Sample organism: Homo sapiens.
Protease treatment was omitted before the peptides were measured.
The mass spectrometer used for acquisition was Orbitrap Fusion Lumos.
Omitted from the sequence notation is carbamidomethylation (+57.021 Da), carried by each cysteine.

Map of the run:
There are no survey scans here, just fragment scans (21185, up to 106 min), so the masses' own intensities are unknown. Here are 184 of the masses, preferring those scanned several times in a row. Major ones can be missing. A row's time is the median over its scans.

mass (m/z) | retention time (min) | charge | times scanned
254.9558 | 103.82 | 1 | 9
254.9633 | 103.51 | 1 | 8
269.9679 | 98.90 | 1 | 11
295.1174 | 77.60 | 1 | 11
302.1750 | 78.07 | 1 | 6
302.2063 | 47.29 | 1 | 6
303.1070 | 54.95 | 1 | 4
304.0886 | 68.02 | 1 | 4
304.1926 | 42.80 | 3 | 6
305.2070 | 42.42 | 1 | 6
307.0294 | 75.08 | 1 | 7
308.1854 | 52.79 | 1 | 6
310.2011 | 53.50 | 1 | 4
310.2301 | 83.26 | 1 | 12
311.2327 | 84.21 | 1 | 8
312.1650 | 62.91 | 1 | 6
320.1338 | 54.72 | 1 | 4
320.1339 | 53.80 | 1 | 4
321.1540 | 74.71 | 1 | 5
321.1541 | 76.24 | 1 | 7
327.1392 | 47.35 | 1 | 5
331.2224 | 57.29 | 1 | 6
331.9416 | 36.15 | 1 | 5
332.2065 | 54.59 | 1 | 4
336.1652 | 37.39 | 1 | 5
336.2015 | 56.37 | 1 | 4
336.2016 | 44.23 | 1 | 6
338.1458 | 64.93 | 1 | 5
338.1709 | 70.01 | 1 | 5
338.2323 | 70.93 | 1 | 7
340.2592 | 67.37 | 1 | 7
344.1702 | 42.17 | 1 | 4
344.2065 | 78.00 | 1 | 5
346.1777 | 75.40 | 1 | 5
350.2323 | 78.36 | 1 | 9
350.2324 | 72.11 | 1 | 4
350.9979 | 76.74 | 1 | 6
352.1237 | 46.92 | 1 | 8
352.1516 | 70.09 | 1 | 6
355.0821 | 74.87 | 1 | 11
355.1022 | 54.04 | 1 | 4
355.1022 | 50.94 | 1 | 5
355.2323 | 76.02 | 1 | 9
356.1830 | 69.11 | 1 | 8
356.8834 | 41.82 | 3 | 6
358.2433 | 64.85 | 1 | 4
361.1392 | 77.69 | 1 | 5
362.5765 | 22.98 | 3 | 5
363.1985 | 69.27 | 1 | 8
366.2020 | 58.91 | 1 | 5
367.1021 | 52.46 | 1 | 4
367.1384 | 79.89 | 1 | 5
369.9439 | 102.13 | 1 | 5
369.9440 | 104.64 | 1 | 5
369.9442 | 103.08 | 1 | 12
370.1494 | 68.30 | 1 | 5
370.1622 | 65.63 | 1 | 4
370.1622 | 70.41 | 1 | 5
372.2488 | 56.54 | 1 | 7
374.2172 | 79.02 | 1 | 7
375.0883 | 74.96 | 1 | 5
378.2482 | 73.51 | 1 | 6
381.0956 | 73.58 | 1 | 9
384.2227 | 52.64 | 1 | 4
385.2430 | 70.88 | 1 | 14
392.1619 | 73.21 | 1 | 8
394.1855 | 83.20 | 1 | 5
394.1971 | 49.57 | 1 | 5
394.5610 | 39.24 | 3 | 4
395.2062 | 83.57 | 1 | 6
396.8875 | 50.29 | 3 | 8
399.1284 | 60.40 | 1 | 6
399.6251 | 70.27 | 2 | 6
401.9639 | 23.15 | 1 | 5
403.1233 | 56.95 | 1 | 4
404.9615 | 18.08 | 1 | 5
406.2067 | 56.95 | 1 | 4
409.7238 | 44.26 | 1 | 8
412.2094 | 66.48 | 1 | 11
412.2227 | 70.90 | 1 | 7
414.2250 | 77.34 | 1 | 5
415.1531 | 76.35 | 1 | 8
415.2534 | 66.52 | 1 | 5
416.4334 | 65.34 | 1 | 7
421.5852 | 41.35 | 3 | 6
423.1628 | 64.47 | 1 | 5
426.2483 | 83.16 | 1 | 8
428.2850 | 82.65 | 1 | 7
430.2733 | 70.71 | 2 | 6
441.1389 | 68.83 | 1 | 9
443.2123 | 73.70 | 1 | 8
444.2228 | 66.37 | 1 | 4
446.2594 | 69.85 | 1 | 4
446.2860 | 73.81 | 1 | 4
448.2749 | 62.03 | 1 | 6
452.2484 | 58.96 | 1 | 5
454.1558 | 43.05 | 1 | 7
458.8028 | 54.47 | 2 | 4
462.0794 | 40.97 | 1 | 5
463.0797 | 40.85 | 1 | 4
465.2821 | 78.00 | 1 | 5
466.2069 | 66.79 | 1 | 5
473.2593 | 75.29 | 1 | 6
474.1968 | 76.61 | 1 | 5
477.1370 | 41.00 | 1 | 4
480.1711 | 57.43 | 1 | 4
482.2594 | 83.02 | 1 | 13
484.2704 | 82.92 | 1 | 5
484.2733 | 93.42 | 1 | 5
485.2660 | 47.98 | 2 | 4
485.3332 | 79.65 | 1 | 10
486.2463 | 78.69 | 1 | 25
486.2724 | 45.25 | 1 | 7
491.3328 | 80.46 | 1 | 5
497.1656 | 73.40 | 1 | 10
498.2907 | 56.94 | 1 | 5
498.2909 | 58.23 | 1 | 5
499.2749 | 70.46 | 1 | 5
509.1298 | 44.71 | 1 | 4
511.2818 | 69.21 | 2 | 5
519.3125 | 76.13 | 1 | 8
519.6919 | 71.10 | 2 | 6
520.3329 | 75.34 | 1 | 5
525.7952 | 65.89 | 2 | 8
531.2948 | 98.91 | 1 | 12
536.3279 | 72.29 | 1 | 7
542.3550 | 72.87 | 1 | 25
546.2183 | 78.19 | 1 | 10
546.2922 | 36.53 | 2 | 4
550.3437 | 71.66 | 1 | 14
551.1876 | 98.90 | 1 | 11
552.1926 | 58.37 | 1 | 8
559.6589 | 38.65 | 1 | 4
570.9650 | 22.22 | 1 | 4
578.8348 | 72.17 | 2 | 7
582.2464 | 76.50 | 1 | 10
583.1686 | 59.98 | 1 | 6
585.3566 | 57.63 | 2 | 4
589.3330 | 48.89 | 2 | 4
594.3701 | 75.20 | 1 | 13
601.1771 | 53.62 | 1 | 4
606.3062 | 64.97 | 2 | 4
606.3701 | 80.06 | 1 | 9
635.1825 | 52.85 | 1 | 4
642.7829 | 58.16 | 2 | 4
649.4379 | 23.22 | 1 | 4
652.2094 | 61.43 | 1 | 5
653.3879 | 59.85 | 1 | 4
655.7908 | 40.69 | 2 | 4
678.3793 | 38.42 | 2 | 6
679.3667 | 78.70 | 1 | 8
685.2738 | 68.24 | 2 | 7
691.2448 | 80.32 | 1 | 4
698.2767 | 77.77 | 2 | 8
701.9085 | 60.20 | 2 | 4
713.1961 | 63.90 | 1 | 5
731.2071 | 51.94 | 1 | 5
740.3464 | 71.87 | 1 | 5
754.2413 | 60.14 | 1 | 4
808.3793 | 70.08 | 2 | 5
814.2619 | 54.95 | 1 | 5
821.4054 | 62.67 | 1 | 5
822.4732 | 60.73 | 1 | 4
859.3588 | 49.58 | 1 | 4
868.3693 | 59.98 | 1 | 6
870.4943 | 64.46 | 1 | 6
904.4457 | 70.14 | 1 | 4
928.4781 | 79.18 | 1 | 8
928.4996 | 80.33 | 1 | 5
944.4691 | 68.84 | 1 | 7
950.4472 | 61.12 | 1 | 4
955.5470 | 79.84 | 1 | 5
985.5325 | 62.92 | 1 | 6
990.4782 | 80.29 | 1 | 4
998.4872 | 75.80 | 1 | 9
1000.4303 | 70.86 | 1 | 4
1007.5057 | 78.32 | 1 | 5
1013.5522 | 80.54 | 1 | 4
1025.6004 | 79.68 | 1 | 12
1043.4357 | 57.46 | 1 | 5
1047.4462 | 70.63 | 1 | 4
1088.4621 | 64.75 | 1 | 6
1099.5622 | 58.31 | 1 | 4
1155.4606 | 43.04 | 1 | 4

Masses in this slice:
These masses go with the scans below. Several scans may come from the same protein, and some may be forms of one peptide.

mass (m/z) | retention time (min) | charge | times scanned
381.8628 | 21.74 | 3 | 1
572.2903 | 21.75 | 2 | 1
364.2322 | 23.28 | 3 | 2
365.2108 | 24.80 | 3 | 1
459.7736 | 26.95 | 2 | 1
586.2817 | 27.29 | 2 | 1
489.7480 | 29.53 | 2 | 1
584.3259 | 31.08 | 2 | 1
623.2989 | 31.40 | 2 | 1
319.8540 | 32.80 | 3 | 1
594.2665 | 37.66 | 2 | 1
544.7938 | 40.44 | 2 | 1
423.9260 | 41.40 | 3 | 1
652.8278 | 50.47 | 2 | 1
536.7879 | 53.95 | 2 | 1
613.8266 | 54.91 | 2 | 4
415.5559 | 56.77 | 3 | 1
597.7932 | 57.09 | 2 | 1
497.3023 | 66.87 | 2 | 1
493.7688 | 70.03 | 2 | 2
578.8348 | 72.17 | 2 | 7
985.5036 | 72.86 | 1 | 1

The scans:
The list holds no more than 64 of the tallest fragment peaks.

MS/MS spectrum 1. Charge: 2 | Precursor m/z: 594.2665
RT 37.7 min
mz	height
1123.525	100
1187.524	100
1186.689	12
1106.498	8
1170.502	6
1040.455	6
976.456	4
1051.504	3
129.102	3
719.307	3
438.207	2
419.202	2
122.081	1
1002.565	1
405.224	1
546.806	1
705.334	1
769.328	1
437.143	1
Possible peptides: {"RFDNADRM[+15.9949]F": "very likely, 90%"}
Protein: Protein FAN (NSMAF, Q92636)
What each peak is:
m/z 405.224: y3-CH4SO
m/z 419.202: b3
m/z 438.207: b7²⁺
m/z 705.334: y6-CH4SO
m/z 719.307: b6
m/z 769.328: y6
m/z 1187.524: precursor

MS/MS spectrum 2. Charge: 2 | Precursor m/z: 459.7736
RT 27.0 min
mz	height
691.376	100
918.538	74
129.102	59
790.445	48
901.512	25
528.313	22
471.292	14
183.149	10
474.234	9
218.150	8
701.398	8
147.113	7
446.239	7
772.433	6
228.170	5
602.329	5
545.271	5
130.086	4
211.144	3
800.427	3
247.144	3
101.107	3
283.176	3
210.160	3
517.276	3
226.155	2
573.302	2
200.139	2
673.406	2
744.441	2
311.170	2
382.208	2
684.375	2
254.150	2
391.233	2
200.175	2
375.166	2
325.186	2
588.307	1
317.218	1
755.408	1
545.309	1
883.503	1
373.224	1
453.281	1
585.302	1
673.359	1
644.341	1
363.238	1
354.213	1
Possible peptides: {"KVYGPGVAK": "near certain, 99%"}
Protein: Filamin-A (FLNA, P21333)
What each peak is:
m/z 101.107: a1
m/z 129.102: y1-H2O
m/z 130.086: y1-NH3
m/z 147.113: y1
m/z 200.139: y2-H2O
m/z 200.175: a2
m/z 210.160: b2-H2O
m/z 211.144: b2-NH3
m/z 218.150: y2
m/z 228.170: b2
m/z 254.150: int(PGV)
m/z 311.170: int(GPGV)
m/z 317.218: y3
m/z 325.186: int(PGVA)
m/z 363.238: a3
m/z 373.224: b3-H2O
m/z 375.166: int(YGPG)
m/z 391.233: b3
m/z 471.292: y5
m/z 528.313: y6
m/z 545.309: b5
m/z 585.302: b6-NH3
m/z 602.329: b6
m/z 673.406: a7
m/z 684.375: b7-NH3
m/z 691.376: y7
m/z 701.398: b7
m/z 744.441: a8
m/z 755.408: b8-NH3
m/z 772.433: b8
m/z 790.445: y8
m/z 918.538: precursor

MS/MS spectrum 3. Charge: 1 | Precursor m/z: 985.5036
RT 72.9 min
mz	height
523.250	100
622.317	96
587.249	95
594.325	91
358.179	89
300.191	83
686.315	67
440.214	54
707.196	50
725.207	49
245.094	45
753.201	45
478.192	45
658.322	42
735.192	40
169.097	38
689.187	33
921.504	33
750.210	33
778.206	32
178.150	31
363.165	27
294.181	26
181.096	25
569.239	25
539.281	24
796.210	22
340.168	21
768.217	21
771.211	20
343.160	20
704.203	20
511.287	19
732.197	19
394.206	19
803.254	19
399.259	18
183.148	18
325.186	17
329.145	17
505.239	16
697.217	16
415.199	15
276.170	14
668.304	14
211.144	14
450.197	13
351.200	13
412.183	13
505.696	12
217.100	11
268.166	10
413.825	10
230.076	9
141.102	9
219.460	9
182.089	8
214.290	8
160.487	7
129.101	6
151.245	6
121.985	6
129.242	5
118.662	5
Possible peptides: {"M[+15.9949]PIGGDVPAL": "near certain, 99%"}
Protein: Utrophin (UTRN, P46939)
What each peak is:
m/z 181.096: b2-CH4SO
m/z 217.100: a2
m/z 230.076: int(GGD)
m/z 245.094: b2
m/z 268.166: int(PIG)
m/z 294.181: b3-CH4SO
m/z 300.191: y3
m/z 325.186: int(PIGG)
m/z 329.145: int(GGDV)
m/z 343.160: int(IGGD)
m/z 351.200: b4-CH4SO
m/z 358.179: b3
m/z 399.259: y4
m/z 415.199: b4
m/z 440.214: int(PIGGD)
m/z 523.250: b6-CH4SO
m/z 539.281: int(PIGGDV)
m/z 569.239: b6-H2O
m/z 587.249: b6
m/z 622.317: b7-CH4SO
m/z 658.322: a7
m/z 668.304: b7-H2O
m/z 686.315: b7
m/z 921.504: precursor-CH4SO

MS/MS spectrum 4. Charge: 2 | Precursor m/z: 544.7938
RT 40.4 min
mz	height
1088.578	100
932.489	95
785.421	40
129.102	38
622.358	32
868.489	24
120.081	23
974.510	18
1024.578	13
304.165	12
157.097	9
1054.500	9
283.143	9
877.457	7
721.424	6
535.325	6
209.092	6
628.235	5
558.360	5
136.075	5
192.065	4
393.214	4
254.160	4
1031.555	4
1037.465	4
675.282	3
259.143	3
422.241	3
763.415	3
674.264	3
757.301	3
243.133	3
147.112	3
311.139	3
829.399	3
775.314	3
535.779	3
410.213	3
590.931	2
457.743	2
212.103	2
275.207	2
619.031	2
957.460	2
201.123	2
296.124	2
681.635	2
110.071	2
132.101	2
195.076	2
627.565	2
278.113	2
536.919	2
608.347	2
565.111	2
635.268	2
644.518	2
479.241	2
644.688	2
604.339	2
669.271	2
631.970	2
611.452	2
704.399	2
Possible peptides: {"GVFYSIM[+15.9949]KK": "near certain, 99%"}
Protein: Deubiquitinating protein VCPIP1 (VCPIP1, Q96JH7)
What each peak is:
m/z 120.081: immonium F
m/z 129.102: a2
m/z 136.075: immonium Y
m/z 147.112: y1
m/z 157.097: b2
m/z 201.123: int(SI)
m/z 275.207: y2
m/z 283.143: int(FY-CO)
m/z 304.165: b3
m/z 311.139: int(FY)
m/z 393.214: y6²⁺
m/z 422.241: y3
m/z 457.743: y7-H2O²⁺
m/z 535.325: y4
m/z 558.360: y5-CH4SO
m/z 622.358: y5
m/z 721.424: y6-CH4SO
m/z 785.421: y6
m/z 868.489: y7-CH4SO
m/z 932.489: y7
m/z 1031.555: y8
m/z 1088.578: precursor

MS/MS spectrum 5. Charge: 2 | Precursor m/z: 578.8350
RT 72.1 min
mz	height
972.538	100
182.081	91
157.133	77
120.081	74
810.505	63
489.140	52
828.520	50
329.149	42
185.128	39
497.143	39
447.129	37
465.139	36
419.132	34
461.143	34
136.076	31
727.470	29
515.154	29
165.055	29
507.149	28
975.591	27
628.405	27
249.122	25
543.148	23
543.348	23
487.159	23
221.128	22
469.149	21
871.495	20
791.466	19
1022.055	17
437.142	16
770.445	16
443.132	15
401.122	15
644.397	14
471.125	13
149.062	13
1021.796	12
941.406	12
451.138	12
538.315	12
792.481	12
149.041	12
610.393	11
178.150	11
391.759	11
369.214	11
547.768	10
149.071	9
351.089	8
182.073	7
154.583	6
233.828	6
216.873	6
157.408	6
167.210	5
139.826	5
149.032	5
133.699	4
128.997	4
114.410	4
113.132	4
Possible peptides: {"ALTTKLVTFY": "near certain, 99%"}
Protein: Ketimine reductase mu-crystallin (CRYM, Q14894)
What each peak is:
m/z 120.081: immonium F
m/z 136.076: immonium Y
m/z 157.133: a2
m/z 182.081: y1
m/z 185.128: b2
m/z 221.128: int(TF-CO)
m/z 249.122: int(TF)
m/z 329.149: y2
m/z 369.214: b4-H2O
m/z 610.393: b6-H2O
m/z 628.405: b6
m/z 727.470: b7
m/z 770.445: y6
m/z 810.505: b8-H2O
m/z 828.520: b8
m/z 871.495: y7
m/z 972.538: y8
m/z 975.591: b9

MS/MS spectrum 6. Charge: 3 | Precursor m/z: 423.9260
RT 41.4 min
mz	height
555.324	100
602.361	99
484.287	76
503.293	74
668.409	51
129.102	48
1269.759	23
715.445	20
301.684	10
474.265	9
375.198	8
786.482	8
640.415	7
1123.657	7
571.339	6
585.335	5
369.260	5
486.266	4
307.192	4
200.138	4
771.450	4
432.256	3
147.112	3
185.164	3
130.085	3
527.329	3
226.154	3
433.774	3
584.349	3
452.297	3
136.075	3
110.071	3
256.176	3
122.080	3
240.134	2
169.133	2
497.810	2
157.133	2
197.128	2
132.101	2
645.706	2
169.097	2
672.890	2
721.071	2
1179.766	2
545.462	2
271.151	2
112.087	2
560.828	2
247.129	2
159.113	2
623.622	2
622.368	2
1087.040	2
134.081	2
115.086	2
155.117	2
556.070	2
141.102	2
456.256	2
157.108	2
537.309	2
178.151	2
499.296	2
Possible peptides: {"RVLDALVAREK": "near certain, 99%"}
Protein: Trafficking protein particle complex subunit 5 (TRAPPC5, Q8IUR0)
What each peak is:
m/z 112.087: immonium R-NH3
m/z 129.102: y1-H2O
m/z 130.085: y1-NH3
m/z 147.112: y1
m/z 256.176: b2
m/z 301.684: y5²⁺
m/z 369.260: b3
m/z 432.256: y3
m/z 456.256: int(VARE)
m/z 484.287: b4
m/z 486.266: y4-NH3
m/z 497.810: b9²⁺
m/z 503.293: y4
m/z 527.329: a5
m/z 537.309: b5-H2O
m/z 555.324: b5
m/z 584.349: y5-H2O
m/z 585.335: y5-NH3
m/z 602.361: y5
m/z 640.415: a6
m/z 668.409: b6
m/z 715.445: y6
m/z 786.482: y7
m/z 1123.657: b10
m/z 1269.759: precursor

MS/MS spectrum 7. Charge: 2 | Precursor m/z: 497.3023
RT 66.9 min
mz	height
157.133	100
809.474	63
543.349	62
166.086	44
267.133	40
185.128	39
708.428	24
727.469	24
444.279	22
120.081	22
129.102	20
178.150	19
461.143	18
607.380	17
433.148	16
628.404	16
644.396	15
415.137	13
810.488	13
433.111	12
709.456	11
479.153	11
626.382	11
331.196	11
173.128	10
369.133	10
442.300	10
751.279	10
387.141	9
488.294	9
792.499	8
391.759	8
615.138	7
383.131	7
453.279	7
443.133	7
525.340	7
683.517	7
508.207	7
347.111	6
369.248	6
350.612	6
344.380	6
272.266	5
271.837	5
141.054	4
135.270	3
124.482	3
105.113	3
Against scan 5, this peptide measures about 163.07 Da lighter. Recurring here: scan 5's b2, b6 and b7. Shifted by that mass: that scan's y2 to 166.086 (y1 here), y6 to 607.380 (y5 here), y7 to 708.428 (y6 here), y8 to 809.474 (y7 here).
Possible peptides: {"ALTTKLVTF": "near certain, 99%"}
Protein: Ketimine reductase mu-crystallin (CRYM, Q14894)
What each peak is:
m/z 120.081: immonium F
m/z 157.133: a2
m/z 166.086: y1
m/z 185.128: b2
m/z 267.133: y2
m/z 331.196: int(TTK)
m/z 442.300: int(TKLV)
m/z 444.279: int(LTTK)
m/z 488.294: precursor-H2O²⁺
m/z 607.380: y5
m/z 628.404: b6
m/z 708.428: y6
m/z 709.456: b7-H2O
m/z 727.469: b7
m/z 809.474: y7

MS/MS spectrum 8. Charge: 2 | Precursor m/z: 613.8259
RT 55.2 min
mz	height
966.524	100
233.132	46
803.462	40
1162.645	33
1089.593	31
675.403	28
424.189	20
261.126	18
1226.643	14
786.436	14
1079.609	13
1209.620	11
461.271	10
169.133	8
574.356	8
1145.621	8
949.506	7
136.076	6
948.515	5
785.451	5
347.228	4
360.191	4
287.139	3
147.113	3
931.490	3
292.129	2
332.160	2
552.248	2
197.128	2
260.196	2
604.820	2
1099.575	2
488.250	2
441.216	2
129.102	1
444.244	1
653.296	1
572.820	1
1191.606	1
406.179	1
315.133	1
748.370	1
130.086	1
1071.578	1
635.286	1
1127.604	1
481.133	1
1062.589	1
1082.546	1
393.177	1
Possible peptides: {"M[+15.9949]LYQTINSLK": "near certain, 99%"}
Protein: Chitinase-3-like protein 2 (CHI3L2, Q15782)
What each peak is:
m/z 129.102: y1-H2O
m/z 130.086: y1-NH3
m/z 136.076: immonium Y
m/z 147.113: y1
m/z 197.128: b2-CH4SO
m/z 233.132: a2
m/z 260.196: y2
m/z 261.126: b2
m/z 292.129: int(YQ)
m/z 347.228: y3
m/z 360.191: b3-CH4SO
m/z 393.177: int(YQT)
m/z 406.179: b3-H2O
m/z 424.189: b3
m/z 444.244: y4-NH3
m/z 461.271: y4
m/z 488.250: b4-CH4SO
m/z 552.248: b4
m/z 574.356: y5
m/z 604.820: precursor-H2O²⁺
m/z 635.286: b5-H2O
m/z 653.296: b5
m/z 675.403: y6
m/z 748.370: b6-H2O
m/z 785.451: y7-H2O
m/z 786.436: y7-NH3
m/z 803.462: y7
m/z 948.515: y8-H2O
m/z 949.506: y8-NH3
m/z 966.524: y8
m/z 1062.589: y9-NH3
m/z 1079.609: y9
m/z 1226.643: precursor

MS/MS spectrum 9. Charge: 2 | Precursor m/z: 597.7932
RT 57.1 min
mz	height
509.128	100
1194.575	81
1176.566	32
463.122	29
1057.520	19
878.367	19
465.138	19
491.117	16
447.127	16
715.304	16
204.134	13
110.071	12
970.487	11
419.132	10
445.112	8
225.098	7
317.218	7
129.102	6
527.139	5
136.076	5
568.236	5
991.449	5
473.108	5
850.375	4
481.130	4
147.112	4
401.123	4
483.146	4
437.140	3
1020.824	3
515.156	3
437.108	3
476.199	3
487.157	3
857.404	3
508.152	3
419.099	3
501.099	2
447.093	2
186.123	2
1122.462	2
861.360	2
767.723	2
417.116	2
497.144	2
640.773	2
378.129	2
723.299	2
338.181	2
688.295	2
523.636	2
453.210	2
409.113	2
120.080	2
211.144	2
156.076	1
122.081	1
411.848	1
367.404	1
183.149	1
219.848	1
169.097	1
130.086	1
Possible peptides: {"HSLDDFYIGK": "near certain, 99%"}
Protein: Rho-related BTB domain-containing protein 3 (RHOBTB3, O94955)
What each peak is:
m/z 110.071: immonium H
m/z 120.080: immonium F
m/z 129.102: y1-H2O
m/z 130.086: y1-NH3
m/z 136.076: immonium Y
m/z 147.112: y1
m/z 186.123: y2-H2O
m/z 204.134: y2
m/z 225.098: b2
m/z 317.218: y3
m/z 338.181: b3
m/z 378.129: int(DDF)
m/z 453.210: b4
m/z 568.236: b5
m/z 715.304: b6
m/z 850.375: a7
m/z 857.404: y7
m/z 878.367: b7
m/z 970.487: y8
m/z 991.449: b8
m/z 1057.520: y9
m/z 1194.575: precursor

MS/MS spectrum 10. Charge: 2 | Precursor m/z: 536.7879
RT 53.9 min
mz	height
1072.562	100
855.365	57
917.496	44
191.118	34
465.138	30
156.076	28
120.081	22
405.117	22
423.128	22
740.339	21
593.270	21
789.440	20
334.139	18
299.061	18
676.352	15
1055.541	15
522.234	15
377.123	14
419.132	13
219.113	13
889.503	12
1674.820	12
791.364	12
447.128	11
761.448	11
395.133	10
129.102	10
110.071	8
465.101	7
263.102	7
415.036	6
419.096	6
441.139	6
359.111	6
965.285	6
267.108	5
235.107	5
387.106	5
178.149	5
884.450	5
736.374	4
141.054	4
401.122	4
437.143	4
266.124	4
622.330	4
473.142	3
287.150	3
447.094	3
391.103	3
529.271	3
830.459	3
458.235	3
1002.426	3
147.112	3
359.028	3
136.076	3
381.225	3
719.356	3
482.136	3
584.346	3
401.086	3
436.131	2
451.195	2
Possible peptides: {"FRFPGALQH": "very likely, 95%"}
Protein: Zinc finger and BTB domain-containing protein 40 (ZBTB40, Q9NUA8)
What each peak is:
m/z 110.071: immonium H
m/z 120.081: immonium F
m/z 156.076: y1
m/z 266.124: y2-H2O
m/z 267.108: y2-NH3
m/z 287.150: b2-NH3
m/z 622.330: y6
m/z 676.352: b6
m/z 761.448: a7
m/z 789.440: b7
m/z 889.503: a8
m/z 917.496: b8
m/z 1072.562: precursor
Looks chimeric with: AFDFAAREM[+15.9949], charge 2, m/z 537.24; its peaks: b2 219.113, b3 334.139, y3 451.195, y4 522.234, y5 593.270, y6 740.339, y7 855.365, y8 1002.426

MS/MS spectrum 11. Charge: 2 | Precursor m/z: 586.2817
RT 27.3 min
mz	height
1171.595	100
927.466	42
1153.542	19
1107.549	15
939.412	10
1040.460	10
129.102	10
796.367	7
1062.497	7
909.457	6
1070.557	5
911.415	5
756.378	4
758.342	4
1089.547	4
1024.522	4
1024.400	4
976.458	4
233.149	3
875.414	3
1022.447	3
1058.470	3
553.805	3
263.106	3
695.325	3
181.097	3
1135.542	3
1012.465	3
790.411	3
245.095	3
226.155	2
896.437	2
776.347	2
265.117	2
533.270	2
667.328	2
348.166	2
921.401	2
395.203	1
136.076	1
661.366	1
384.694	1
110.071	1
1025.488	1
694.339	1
Possible peptides: {"M[+15.9949]PHEKHYTL": "near certain, 99%"}
Protein: Serine/threonine-protein kinase PLK4 (PLK4, O00444)
What each peak is:
m/z 110.071: immonium H
m/z 136.076: immonium Y
m/z 181.097: b2-CH4SO
m/z 233.149: y2
m/z 245.095: b2
m/z 395.203: int(HEK)
m/z 533.270: y4
m/z 661.366: y5
m/z 758.342: b6-H2O
m/z 776.347: b6
m/z 790.411: y6
m/z 875.414: b7-CH4SO
m/z 909.457: y7-H2O
m/z 911.415: a7
m/z 921.401: b7-H2O
m/z 927.466: y7
m/z 939.412: b7
m/z 976.458: b8-CH4SO
m/z 1012.465: a8
m/z 1022.447: b8-H2O
m/z 1024.522: y8
m/z 1040.460: b8

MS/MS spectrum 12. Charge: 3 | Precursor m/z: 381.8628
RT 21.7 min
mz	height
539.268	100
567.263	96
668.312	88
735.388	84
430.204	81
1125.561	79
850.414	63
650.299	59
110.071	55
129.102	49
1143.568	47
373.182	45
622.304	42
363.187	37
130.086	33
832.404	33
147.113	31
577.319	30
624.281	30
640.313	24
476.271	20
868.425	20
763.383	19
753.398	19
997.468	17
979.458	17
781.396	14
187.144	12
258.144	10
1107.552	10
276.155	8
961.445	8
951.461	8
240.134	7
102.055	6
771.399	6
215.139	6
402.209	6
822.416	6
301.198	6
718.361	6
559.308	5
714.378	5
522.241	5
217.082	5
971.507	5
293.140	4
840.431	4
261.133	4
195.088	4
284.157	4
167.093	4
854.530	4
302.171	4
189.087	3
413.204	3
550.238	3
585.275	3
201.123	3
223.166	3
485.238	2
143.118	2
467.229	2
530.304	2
Possible peptides: {"RTDGHTLSEK": "near certain, 99%"}
Protein: CCR4-NOT transcription complex subunit 2 (CNOT2, Q9NZN8)
What each peak is:
m/z 102.055: immonium E
m/z 110.071: immonium H
m/z 129.102: y1-H2O
m/z 130.086: y1-NH3
m/z 147.113: y1
m/z 167.093: int(GH-CO)
m/z 187.144: int(TL-CO)
m/z 189.087: int(TD-CO)
m/z 195.088: int(GH)
m/z 201.123: int(LS)
m/z 215.139: int(TL)
m/z 217.082: int(TD)
m/z 258.144: y2-H2O
m/z 276.155: y2
m/z 302.171: int(TLS)
m/z 363.187: y3
m/z 373.182: b3
m/z 402.209: a4
m/z 430.204: b4
m/z 476.271: y4
m/z 485.238: y9-H2O²⁺
m/z 539.268: a5
m/z 550.238: b5-NH3
m/z 559.308: y5-H2O
m/z 567.263: b5
m/z 577.319: y5
m/z 640.313: a6
m/z 650.299: b6-H2O
m/z 668.312: b6
m/z 714.378: y6
m/z 753.398: a7
m/z 763.383: b7-H2O
m/z 771.399: y7
m/z 781.396: b7
m/z 840.431: a8
m/z 850.414: b8-H2O
m/z 868.425: b8
m/z 979.458: b9-H2O
m/z 997.468: b9
m/z 1143.568: precursor

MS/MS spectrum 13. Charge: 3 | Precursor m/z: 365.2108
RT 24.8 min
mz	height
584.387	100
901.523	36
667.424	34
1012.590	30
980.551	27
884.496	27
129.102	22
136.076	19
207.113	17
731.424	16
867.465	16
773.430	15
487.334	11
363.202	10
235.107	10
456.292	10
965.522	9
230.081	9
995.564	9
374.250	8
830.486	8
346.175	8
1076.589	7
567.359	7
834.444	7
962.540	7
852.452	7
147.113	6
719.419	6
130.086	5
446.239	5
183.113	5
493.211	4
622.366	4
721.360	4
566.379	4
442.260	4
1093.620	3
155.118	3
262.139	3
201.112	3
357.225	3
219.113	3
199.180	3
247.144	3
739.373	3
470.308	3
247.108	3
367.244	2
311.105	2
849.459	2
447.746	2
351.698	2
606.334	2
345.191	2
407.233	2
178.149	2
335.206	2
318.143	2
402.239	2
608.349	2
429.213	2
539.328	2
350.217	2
Possible peptides: {"KAYM[+15.9949]PLRAK": "near certain, 99%"}
Protein: PHD finger protein 19 (PHF19, Q5T6S3)
What each peak is:
m/z 129.102: y1-H2O
m/z 130.086: y1-NH3
m/z 136.076: immonium Y
m/z 147.113: y1
m/z 183.113: b2-NH3
m/z 247.108: b4-NH3²⁺
m/z 335.206: a3
m/z 345.191: b3-H2O
m/z 346.175: b3-NH3
m/z 357.225: y3-NH3
m/z 363.202: b3
m/z 367.244: int(PLR)
m/z 374.250: y3
m/z 446.239: b4-CH4SO
m/z 447.746: y7²⁺
m/z 470.308: y4-NH3
m/z 487.334: y4
m/z 493.211: b4-NH3
m/z 567.359: y5-NH3
m/z 584.387: y5
m/z 667.424: y6-CH4SO
m/z 731.424: y6
m/z 830.486: y7-CH4SO
m/z 901.523: y8-CH4SO
m/z 965.522: y8
m/z 1093.620: precursor

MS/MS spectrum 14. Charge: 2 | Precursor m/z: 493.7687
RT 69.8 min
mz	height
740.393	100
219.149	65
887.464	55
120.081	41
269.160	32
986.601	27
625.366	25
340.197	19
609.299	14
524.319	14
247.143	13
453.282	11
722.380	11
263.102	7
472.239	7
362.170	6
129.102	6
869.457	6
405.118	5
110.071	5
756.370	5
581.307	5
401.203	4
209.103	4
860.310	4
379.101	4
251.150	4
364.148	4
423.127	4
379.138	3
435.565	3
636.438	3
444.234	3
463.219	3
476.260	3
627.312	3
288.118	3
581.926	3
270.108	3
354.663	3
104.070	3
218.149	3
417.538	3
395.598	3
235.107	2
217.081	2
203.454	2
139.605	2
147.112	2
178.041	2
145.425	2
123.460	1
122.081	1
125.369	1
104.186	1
Possible peptides: {"VFDTAIAHL": "near certain, 99%"}
Protein: E3 ubiquitin-protein ligase SIAH2 (SIAH2, O43255)
What each peak is:
m/z 110.071: immonium H
m/z 120.081: immonium F
m/z 209.103: int(AH)
m/z 217.081: int(DT)
m/z 219.149: a2
m/z 235.107: int(FD-CO)
m/z 247.143: b2
m/z 251.150: y2-H2O
m/z 263.102: int(FD)
m/z 269.160: y2
m/z 270.108: int(DTA-H2O)
m/z 288.118: int(DTA)
m/z 340.197: y3
m/z 362.170: b3
m/z 364.148: int(FDT)
m/z 401.203: int(DTAI)
m/z 444.234: y8²⁺
m/z 453.282: y4
m/z 463.219: b4
m/z 524.319: y5
m/z 625.366: y6
m/z 722.380: y7-H2O
m/z 740.393: y7
m/z 869.457: y8-H2O
m/z 887.464: y8

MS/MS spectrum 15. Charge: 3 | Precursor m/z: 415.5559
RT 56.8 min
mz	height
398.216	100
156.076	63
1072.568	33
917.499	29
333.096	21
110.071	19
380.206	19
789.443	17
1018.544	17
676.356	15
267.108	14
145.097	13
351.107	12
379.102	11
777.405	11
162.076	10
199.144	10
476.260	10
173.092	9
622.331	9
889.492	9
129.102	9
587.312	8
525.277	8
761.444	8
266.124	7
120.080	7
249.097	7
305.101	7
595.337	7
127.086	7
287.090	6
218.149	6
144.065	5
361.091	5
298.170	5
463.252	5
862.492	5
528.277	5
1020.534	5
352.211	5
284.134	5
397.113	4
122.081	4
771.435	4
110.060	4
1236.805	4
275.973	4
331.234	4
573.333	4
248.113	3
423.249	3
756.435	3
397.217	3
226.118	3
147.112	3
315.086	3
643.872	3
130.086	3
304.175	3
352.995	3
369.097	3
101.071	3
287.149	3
Possible peptides: {"ATFRFPGALQH": "near certain, 99%"}
Protein: Zinc finger and BTB domain-containing protein 40 (ZBTB40, Q9NUA8)
What each peak is:
m/z 101.071: immonium Q
m/z 110.071: immonium H
m/z 120.080: immonium F
m/z 145.097: a2
m/z 156.076: y1
m/z 173.092: b2
m/z 226.118: y4-NH3²⁺
m/z 266.124: y2-H2O
m/z 267.108: y2-NH3
m/z 284.134: y2
m/z 397.217: y3
m/z 463.252: y8²⁺
m/z 476.260: b4
m/z 525.277: y5
m/z 528.277: y9-NH3²⁺
m/z 587.312: y10²⁺
m/z 622.331: y6
m/z 777.405: b7
m/z 1072.568: y9

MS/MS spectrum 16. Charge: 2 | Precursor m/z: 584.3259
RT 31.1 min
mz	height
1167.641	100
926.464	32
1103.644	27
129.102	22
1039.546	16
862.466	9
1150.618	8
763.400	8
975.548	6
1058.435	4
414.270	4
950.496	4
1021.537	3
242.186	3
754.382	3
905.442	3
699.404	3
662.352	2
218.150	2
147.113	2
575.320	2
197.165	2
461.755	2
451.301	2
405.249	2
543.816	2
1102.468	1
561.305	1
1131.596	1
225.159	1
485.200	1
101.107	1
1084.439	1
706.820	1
Possible peptides: {"KLYTTM[+15.9949]PVAK": "near certain, 99%"}
Protein: Eukaryotic translation initiation factor 3 subunit L (EIF3L, Q9Y262)
What each peak is:
m/z 101.107: a1
m/z 129.102: y1-H2O
m/z 147.113: y1
m/z 218.150: y2
m/z 225.159: b2-NH3
m/z 242.186: b2
m/z 405.249: b3
m/z 414.270: y4
m/z 561.305: y5
m/z 575.320: precursor-H2O²⁺
m/z 662.352: y6
m/z 699.404: y7-CH4SO
m/z 754.382: b6
m/z 763.400: y7
m/z 862.466: y8-CH4SO
m/z 926.464: y8
m/z 950.496: b8
m/z 975.548: y9-CH4SO
m/z 1021.537: b9
m/z 1039.546: y9
m/z 1167.641: precursor

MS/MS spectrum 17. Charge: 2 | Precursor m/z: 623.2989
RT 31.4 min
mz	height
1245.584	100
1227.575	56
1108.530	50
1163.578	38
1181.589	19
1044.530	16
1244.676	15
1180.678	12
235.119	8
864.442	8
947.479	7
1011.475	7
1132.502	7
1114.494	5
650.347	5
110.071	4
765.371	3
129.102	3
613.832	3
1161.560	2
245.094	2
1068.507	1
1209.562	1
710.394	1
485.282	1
Possible peptides: {"HPM[+15.9949]VDSSTSRL": "near certain, 99%"}
Protein: Chitinase-3-like protein 2 (CHI3L2, Q15782)
What each peak is:
m/z 110.071: immonium H
m/z 235.119: b2
m/z 650.347: y6
m/z 765.371: y7
m/z 864.442: y8
m/z 947.479: y9-CH4SO
m/z 1011.475: y9
m/z 1044.530: y10-CH4SO
m/z 1108.530: y10
m/z 1114.494: b10
m/z 1245.584: precursor

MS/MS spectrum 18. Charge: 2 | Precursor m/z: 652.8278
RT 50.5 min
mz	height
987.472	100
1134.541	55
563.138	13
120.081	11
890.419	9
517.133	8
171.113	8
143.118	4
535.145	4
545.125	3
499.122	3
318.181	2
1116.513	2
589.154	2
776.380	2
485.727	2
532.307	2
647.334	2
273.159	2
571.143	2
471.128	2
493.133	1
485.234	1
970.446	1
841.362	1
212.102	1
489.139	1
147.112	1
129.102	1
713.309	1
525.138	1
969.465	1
Possible peptides: {"AVFPNEDGSLQK": "near certain, 99%"}
Protein: Heme-binding protein 1 (HEBP1, Q9NRV9)
What each peak is:
m/z 120.081: immonium F
m/z 129.102: y1-H2O
m/z 143.118: a2
m/z 147.112: y1
m/z 171.113: b2
m/z 212.102: int(PN)
m/z 318.181: b3
m/z 485.234: y9-H2O²⁺
m/z 485.727: y9-NH3²⁺
m/z 532.307: y5
m/z 647.334: y6
m/z 776.380: y7
m/z 890.419: y8
m/z 969.465: y9-H2O
m/z 970.446: y9-NH3
m/z 987.472: y9
m/z 1134.541: y10

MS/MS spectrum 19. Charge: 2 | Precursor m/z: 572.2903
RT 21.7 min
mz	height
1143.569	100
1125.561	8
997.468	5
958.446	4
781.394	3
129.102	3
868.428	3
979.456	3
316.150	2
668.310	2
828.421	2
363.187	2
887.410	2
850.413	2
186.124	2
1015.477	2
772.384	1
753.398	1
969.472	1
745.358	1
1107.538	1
Same neutral mass as scan 12, in a different charge state and at about the same time. The peaks in common include that scan's b6, b7, b8, b9 and y3.
Possible peptides: {"RTDGHTLSEK": "very likely, 90%"}
Protein: CCR4-NOT transcription complex subunit 2 (CNOT2, Q9NZN8)
What each peak is:
m/z 129.102: y1-H2O
m/z 363.187: y3
m/z 668.310: b6
m/z 753.398: a7
m/z 781.394: b7
m/z 850.413: b8-H2O
m/z 868.428: b8
m/z 969.472: a9
m/z 979.456: b9-H2O
m/z 997.468: b9
m/z 1143.569: precursor

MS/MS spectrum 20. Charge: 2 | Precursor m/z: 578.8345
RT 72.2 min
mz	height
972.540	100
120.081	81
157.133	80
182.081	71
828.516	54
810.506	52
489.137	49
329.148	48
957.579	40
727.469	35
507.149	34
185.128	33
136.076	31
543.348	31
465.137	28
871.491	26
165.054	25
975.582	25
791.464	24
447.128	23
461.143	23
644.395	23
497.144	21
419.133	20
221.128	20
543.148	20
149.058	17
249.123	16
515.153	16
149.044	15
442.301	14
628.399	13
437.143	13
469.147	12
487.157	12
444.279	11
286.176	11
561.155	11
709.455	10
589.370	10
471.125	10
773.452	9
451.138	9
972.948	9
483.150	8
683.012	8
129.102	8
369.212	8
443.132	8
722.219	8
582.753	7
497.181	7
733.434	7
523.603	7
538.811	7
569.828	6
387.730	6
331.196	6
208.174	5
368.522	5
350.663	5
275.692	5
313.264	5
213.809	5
The same precursor as scan 5 and at about the same time. Shared peaks include that scan's b6, b7, b8, b9, y1, y2, y7 and y8.
Possible peptides: {"ALTTKLVTFY": "near certain, 99%"}
Protein: Ketimine reductase mu-crystallin (CRYM, Q14894)
What each peak is:
m/z 120.081: immonium F
m/z 136.076: immonium Y
m/z 157.133: a2
m/z 182.081: y1
m/z 185.128: b2
m/z 221.128: int(TF-CO)
m/z 249.123: int(TF)
m/z 286.176: b3
m/z 329.148: y2
m/z 331.196: int(TTK)
m/z 369.212: b4-H2O
m/z 442.301: int(TKLV)
m/z 444.279: int(LTTK)
m/z 569.828: precursor-H2O²⁺
m/z 628.399: b6
m/z 709.455: b7-H2O
m/z 727.469: b7
m/z 810.506: b8-H2O
m/z 828.516: b8
m/z 871.491: y7
m/z 957.579: b9-H2O
m/z 972.540: y8
m/z 975.582: b9

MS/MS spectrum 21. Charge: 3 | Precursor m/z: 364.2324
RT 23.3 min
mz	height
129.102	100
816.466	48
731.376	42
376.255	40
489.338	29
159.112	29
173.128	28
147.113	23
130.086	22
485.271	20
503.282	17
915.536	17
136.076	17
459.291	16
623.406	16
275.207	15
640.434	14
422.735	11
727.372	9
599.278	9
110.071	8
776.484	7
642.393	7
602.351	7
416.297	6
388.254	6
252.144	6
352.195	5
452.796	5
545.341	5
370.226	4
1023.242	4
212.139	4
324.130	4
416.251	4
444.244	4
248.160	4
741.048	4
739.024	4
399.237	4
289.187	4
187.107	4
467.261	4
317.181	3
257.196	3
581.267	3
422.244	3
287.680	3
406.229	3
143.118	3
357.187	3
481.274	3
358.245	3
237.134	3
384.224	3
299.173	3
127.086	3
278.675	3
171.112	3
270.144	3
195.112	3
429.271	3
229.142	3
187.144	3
Possible peptides: {"ELIFVLTKK": "near certain, 99%"}
Protein: Extracellular matrix organizing protein FRAS1 (FRAS1, Q86XX4)
What each peak is:
m/z 129.102: y1-H2O
m/z 130.086: y1-NH3
m/z 147.113: y1
m/z 257.196: y2-H2O
m/z 275.207: y2
m/z 358.245: y3-H2O
m/z 376.255: y3
m/z 485.271: b4-H2O
m/z 489.338: y4
m/z 503.282: b4
m/z 602.351: b5

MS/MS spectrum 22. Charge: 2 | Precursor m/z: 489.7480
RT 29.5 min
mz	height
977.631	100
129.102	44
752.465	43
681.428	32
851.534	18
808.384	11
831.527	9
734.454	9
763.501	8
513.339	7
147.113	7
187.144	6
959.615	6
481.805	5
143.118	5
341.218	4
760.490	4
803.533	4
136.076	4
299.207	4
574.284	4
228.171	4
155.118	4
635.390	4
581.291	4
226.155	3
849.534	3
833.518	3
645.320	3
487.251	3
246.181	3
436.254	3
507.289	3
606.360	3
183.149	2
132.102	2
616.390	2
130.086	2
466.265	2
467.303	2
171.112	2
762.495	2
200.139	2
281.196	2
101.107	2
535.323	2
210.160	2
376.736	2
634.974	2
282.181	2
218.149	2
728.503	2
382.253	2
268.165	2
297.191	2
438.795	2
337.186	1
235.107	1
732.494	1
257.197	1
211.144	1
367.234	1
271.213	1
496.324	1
Possible peptides: {"AVYDTNPAK": "long shot, 35%", "AVYASPENK": "long shot, 25%", "another sequence or form": "toss-up, 40%"}
The evidence is split between these peptides.
What each peak is under the best match:
m/z 101.107: immonium K
m/z 129.102: y1-H2O
m/z 130.086: y1-NH3
m/z 136.076: immonium Y
m/z 143.118: a2
m/z 147.113: y1
m/z 171.112: b2
m/z 200.139: y2-H2O
m/z 218.149: y2
m/z 297.191: y3-H2O
m/z 645.320: y6
m/z 808.384: y7
Looks chimeric with: KVAPAPAVVK, charge 2, m/z 490.32; its peaks: b2 228.171, y2 246.181, b3 299.207, y5 513.339, b7 635.390, y7 681.428, b8 734.454, y8 752.465, b9 833.518, y9 851.534

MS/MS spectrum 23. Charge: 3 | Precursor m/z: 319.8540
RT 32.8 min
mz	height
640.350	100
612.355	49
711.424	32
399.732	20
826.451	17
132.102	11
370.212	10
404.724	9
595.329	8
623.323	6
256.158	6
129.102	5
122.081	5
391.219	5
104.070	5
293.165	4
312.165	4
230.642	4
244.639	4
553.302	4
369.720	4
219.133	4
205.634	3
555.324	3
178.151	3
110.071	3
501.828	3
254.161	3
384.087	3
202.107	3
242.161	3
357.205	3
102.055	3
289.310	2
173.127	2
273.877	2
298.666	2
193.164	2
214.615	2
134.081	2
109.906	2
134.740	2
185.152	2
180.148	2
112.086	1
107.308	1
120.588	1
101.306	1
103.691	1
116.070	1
Possible peptides: {"RPRTEVSL": "near certain, 99%"}
Protein: Trafficking protein particle complex subunit 5 (TRAPPC5, Q8IUR0)
What each peak is:
m/z 102.055: immonium E
m/z 112.086: immonium R-NH3
m/z 132.102: y1
m/z 205.634: b3²⁺
m/z 219.133: y2
m/z 254.161: b2
m/z 256.158: b4²⁺
m/z 312.165: b5-NH3²⁺
m/z 370.212: b6²⁺
m/z 404.724: b7-H2O²⁺
m/z 612.355: a5
m/z 623.323: b5-NH3
m/z 640.350: b5
m/z 826.451: b7

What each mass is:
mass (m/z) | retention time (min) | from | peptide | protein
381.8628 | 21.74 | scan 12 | RTDGHTLSEK | CNOT2
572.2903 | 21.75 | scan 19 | RTDGHTLSEK | CNOT2
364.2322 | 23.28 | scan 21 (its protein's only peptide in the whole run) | ELIFVLTKK | FRAS1 (rests on one peptide)
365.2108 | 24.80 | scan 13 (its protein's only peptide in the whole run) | KAYM[+15.9949]PLRAK | PHF19 (rests on one peptide)
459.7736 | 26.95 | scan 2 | KVYGPGVAK | FLNA
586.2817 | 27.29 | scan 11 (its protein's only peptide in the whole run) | M[+15.9949]PHEKHYTL | PLK4 (rests on one peptide)
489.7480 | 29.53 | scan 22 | AVYDTNPAK (only a guess) | -
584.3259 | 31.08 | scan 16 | KLYTTM[+15.9949]PVAK | EIF3L
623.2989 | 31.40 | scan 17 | HPM[+15.9949]VDSSTSRL | CHI3L2
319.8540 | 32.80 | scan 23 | RPRTEVSL | TRAPPC5
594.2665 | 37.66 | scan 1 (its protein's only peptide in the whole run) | RFDNADRM[+15.9949]F | NSMAF (rests on one peptide)
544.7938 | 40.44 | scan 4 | GVFYSIM[+15.9949]KK | VCPIP1
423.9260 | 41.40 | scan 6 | RVLDALVAREK | TRAPPC5
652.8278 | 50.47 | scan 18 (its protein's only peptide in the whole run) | AVFPNEDGSLQK | HEBP1 (rests on one peptide)
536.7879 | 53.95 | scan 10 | FRFPGALQH | ZBTB40
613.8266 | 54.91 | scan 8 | M[+15.9949]LYQTINSLK | CHI3L2
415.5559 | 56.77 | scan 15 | ATFRFPGALQH | ZBTB40
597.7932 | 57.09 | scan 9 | HSLDDFYIGK | RHOBTB3
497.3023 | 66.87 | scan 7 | ALTTKLVTF | CRYM
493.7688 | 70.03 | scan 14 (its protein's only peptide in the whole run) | VFDTAIAHL | SIAH2 (rests on one peptide)
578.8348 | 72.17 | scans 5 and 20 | ALTTKLVTFY | CRYM
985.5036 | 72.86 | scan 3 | M[+15.9949]PIGGDVPAL | UTRN

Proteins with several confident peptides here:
- Scans 5, 7 and 20: 2 peptides of Ketimine reductase mu-crystallin (CRYM, Q14894). These scans cover residues 71-80 of its 314 residues.
- Scans 6 and 23: 2 peptides of Trafficking protein particle complex subunit 5 (TRAPPC5, Q8IUR0). These scans cover residues 19-26 and 64-74 of its 188 residues.
- Scans 8 and 17: 2 peptides of Chitinase-3-like protein 2 (CHI3L2, Q15782). These scans cover residues 80-89 and 112-122 of its 390 residues.
- Scans 10 and 15: 2 peptides of Zinc finger and BTB domain-containing protein 40 (ZBTB40, Q9NUA8). These scans cover residues 1111-1121 of its 1239 residues.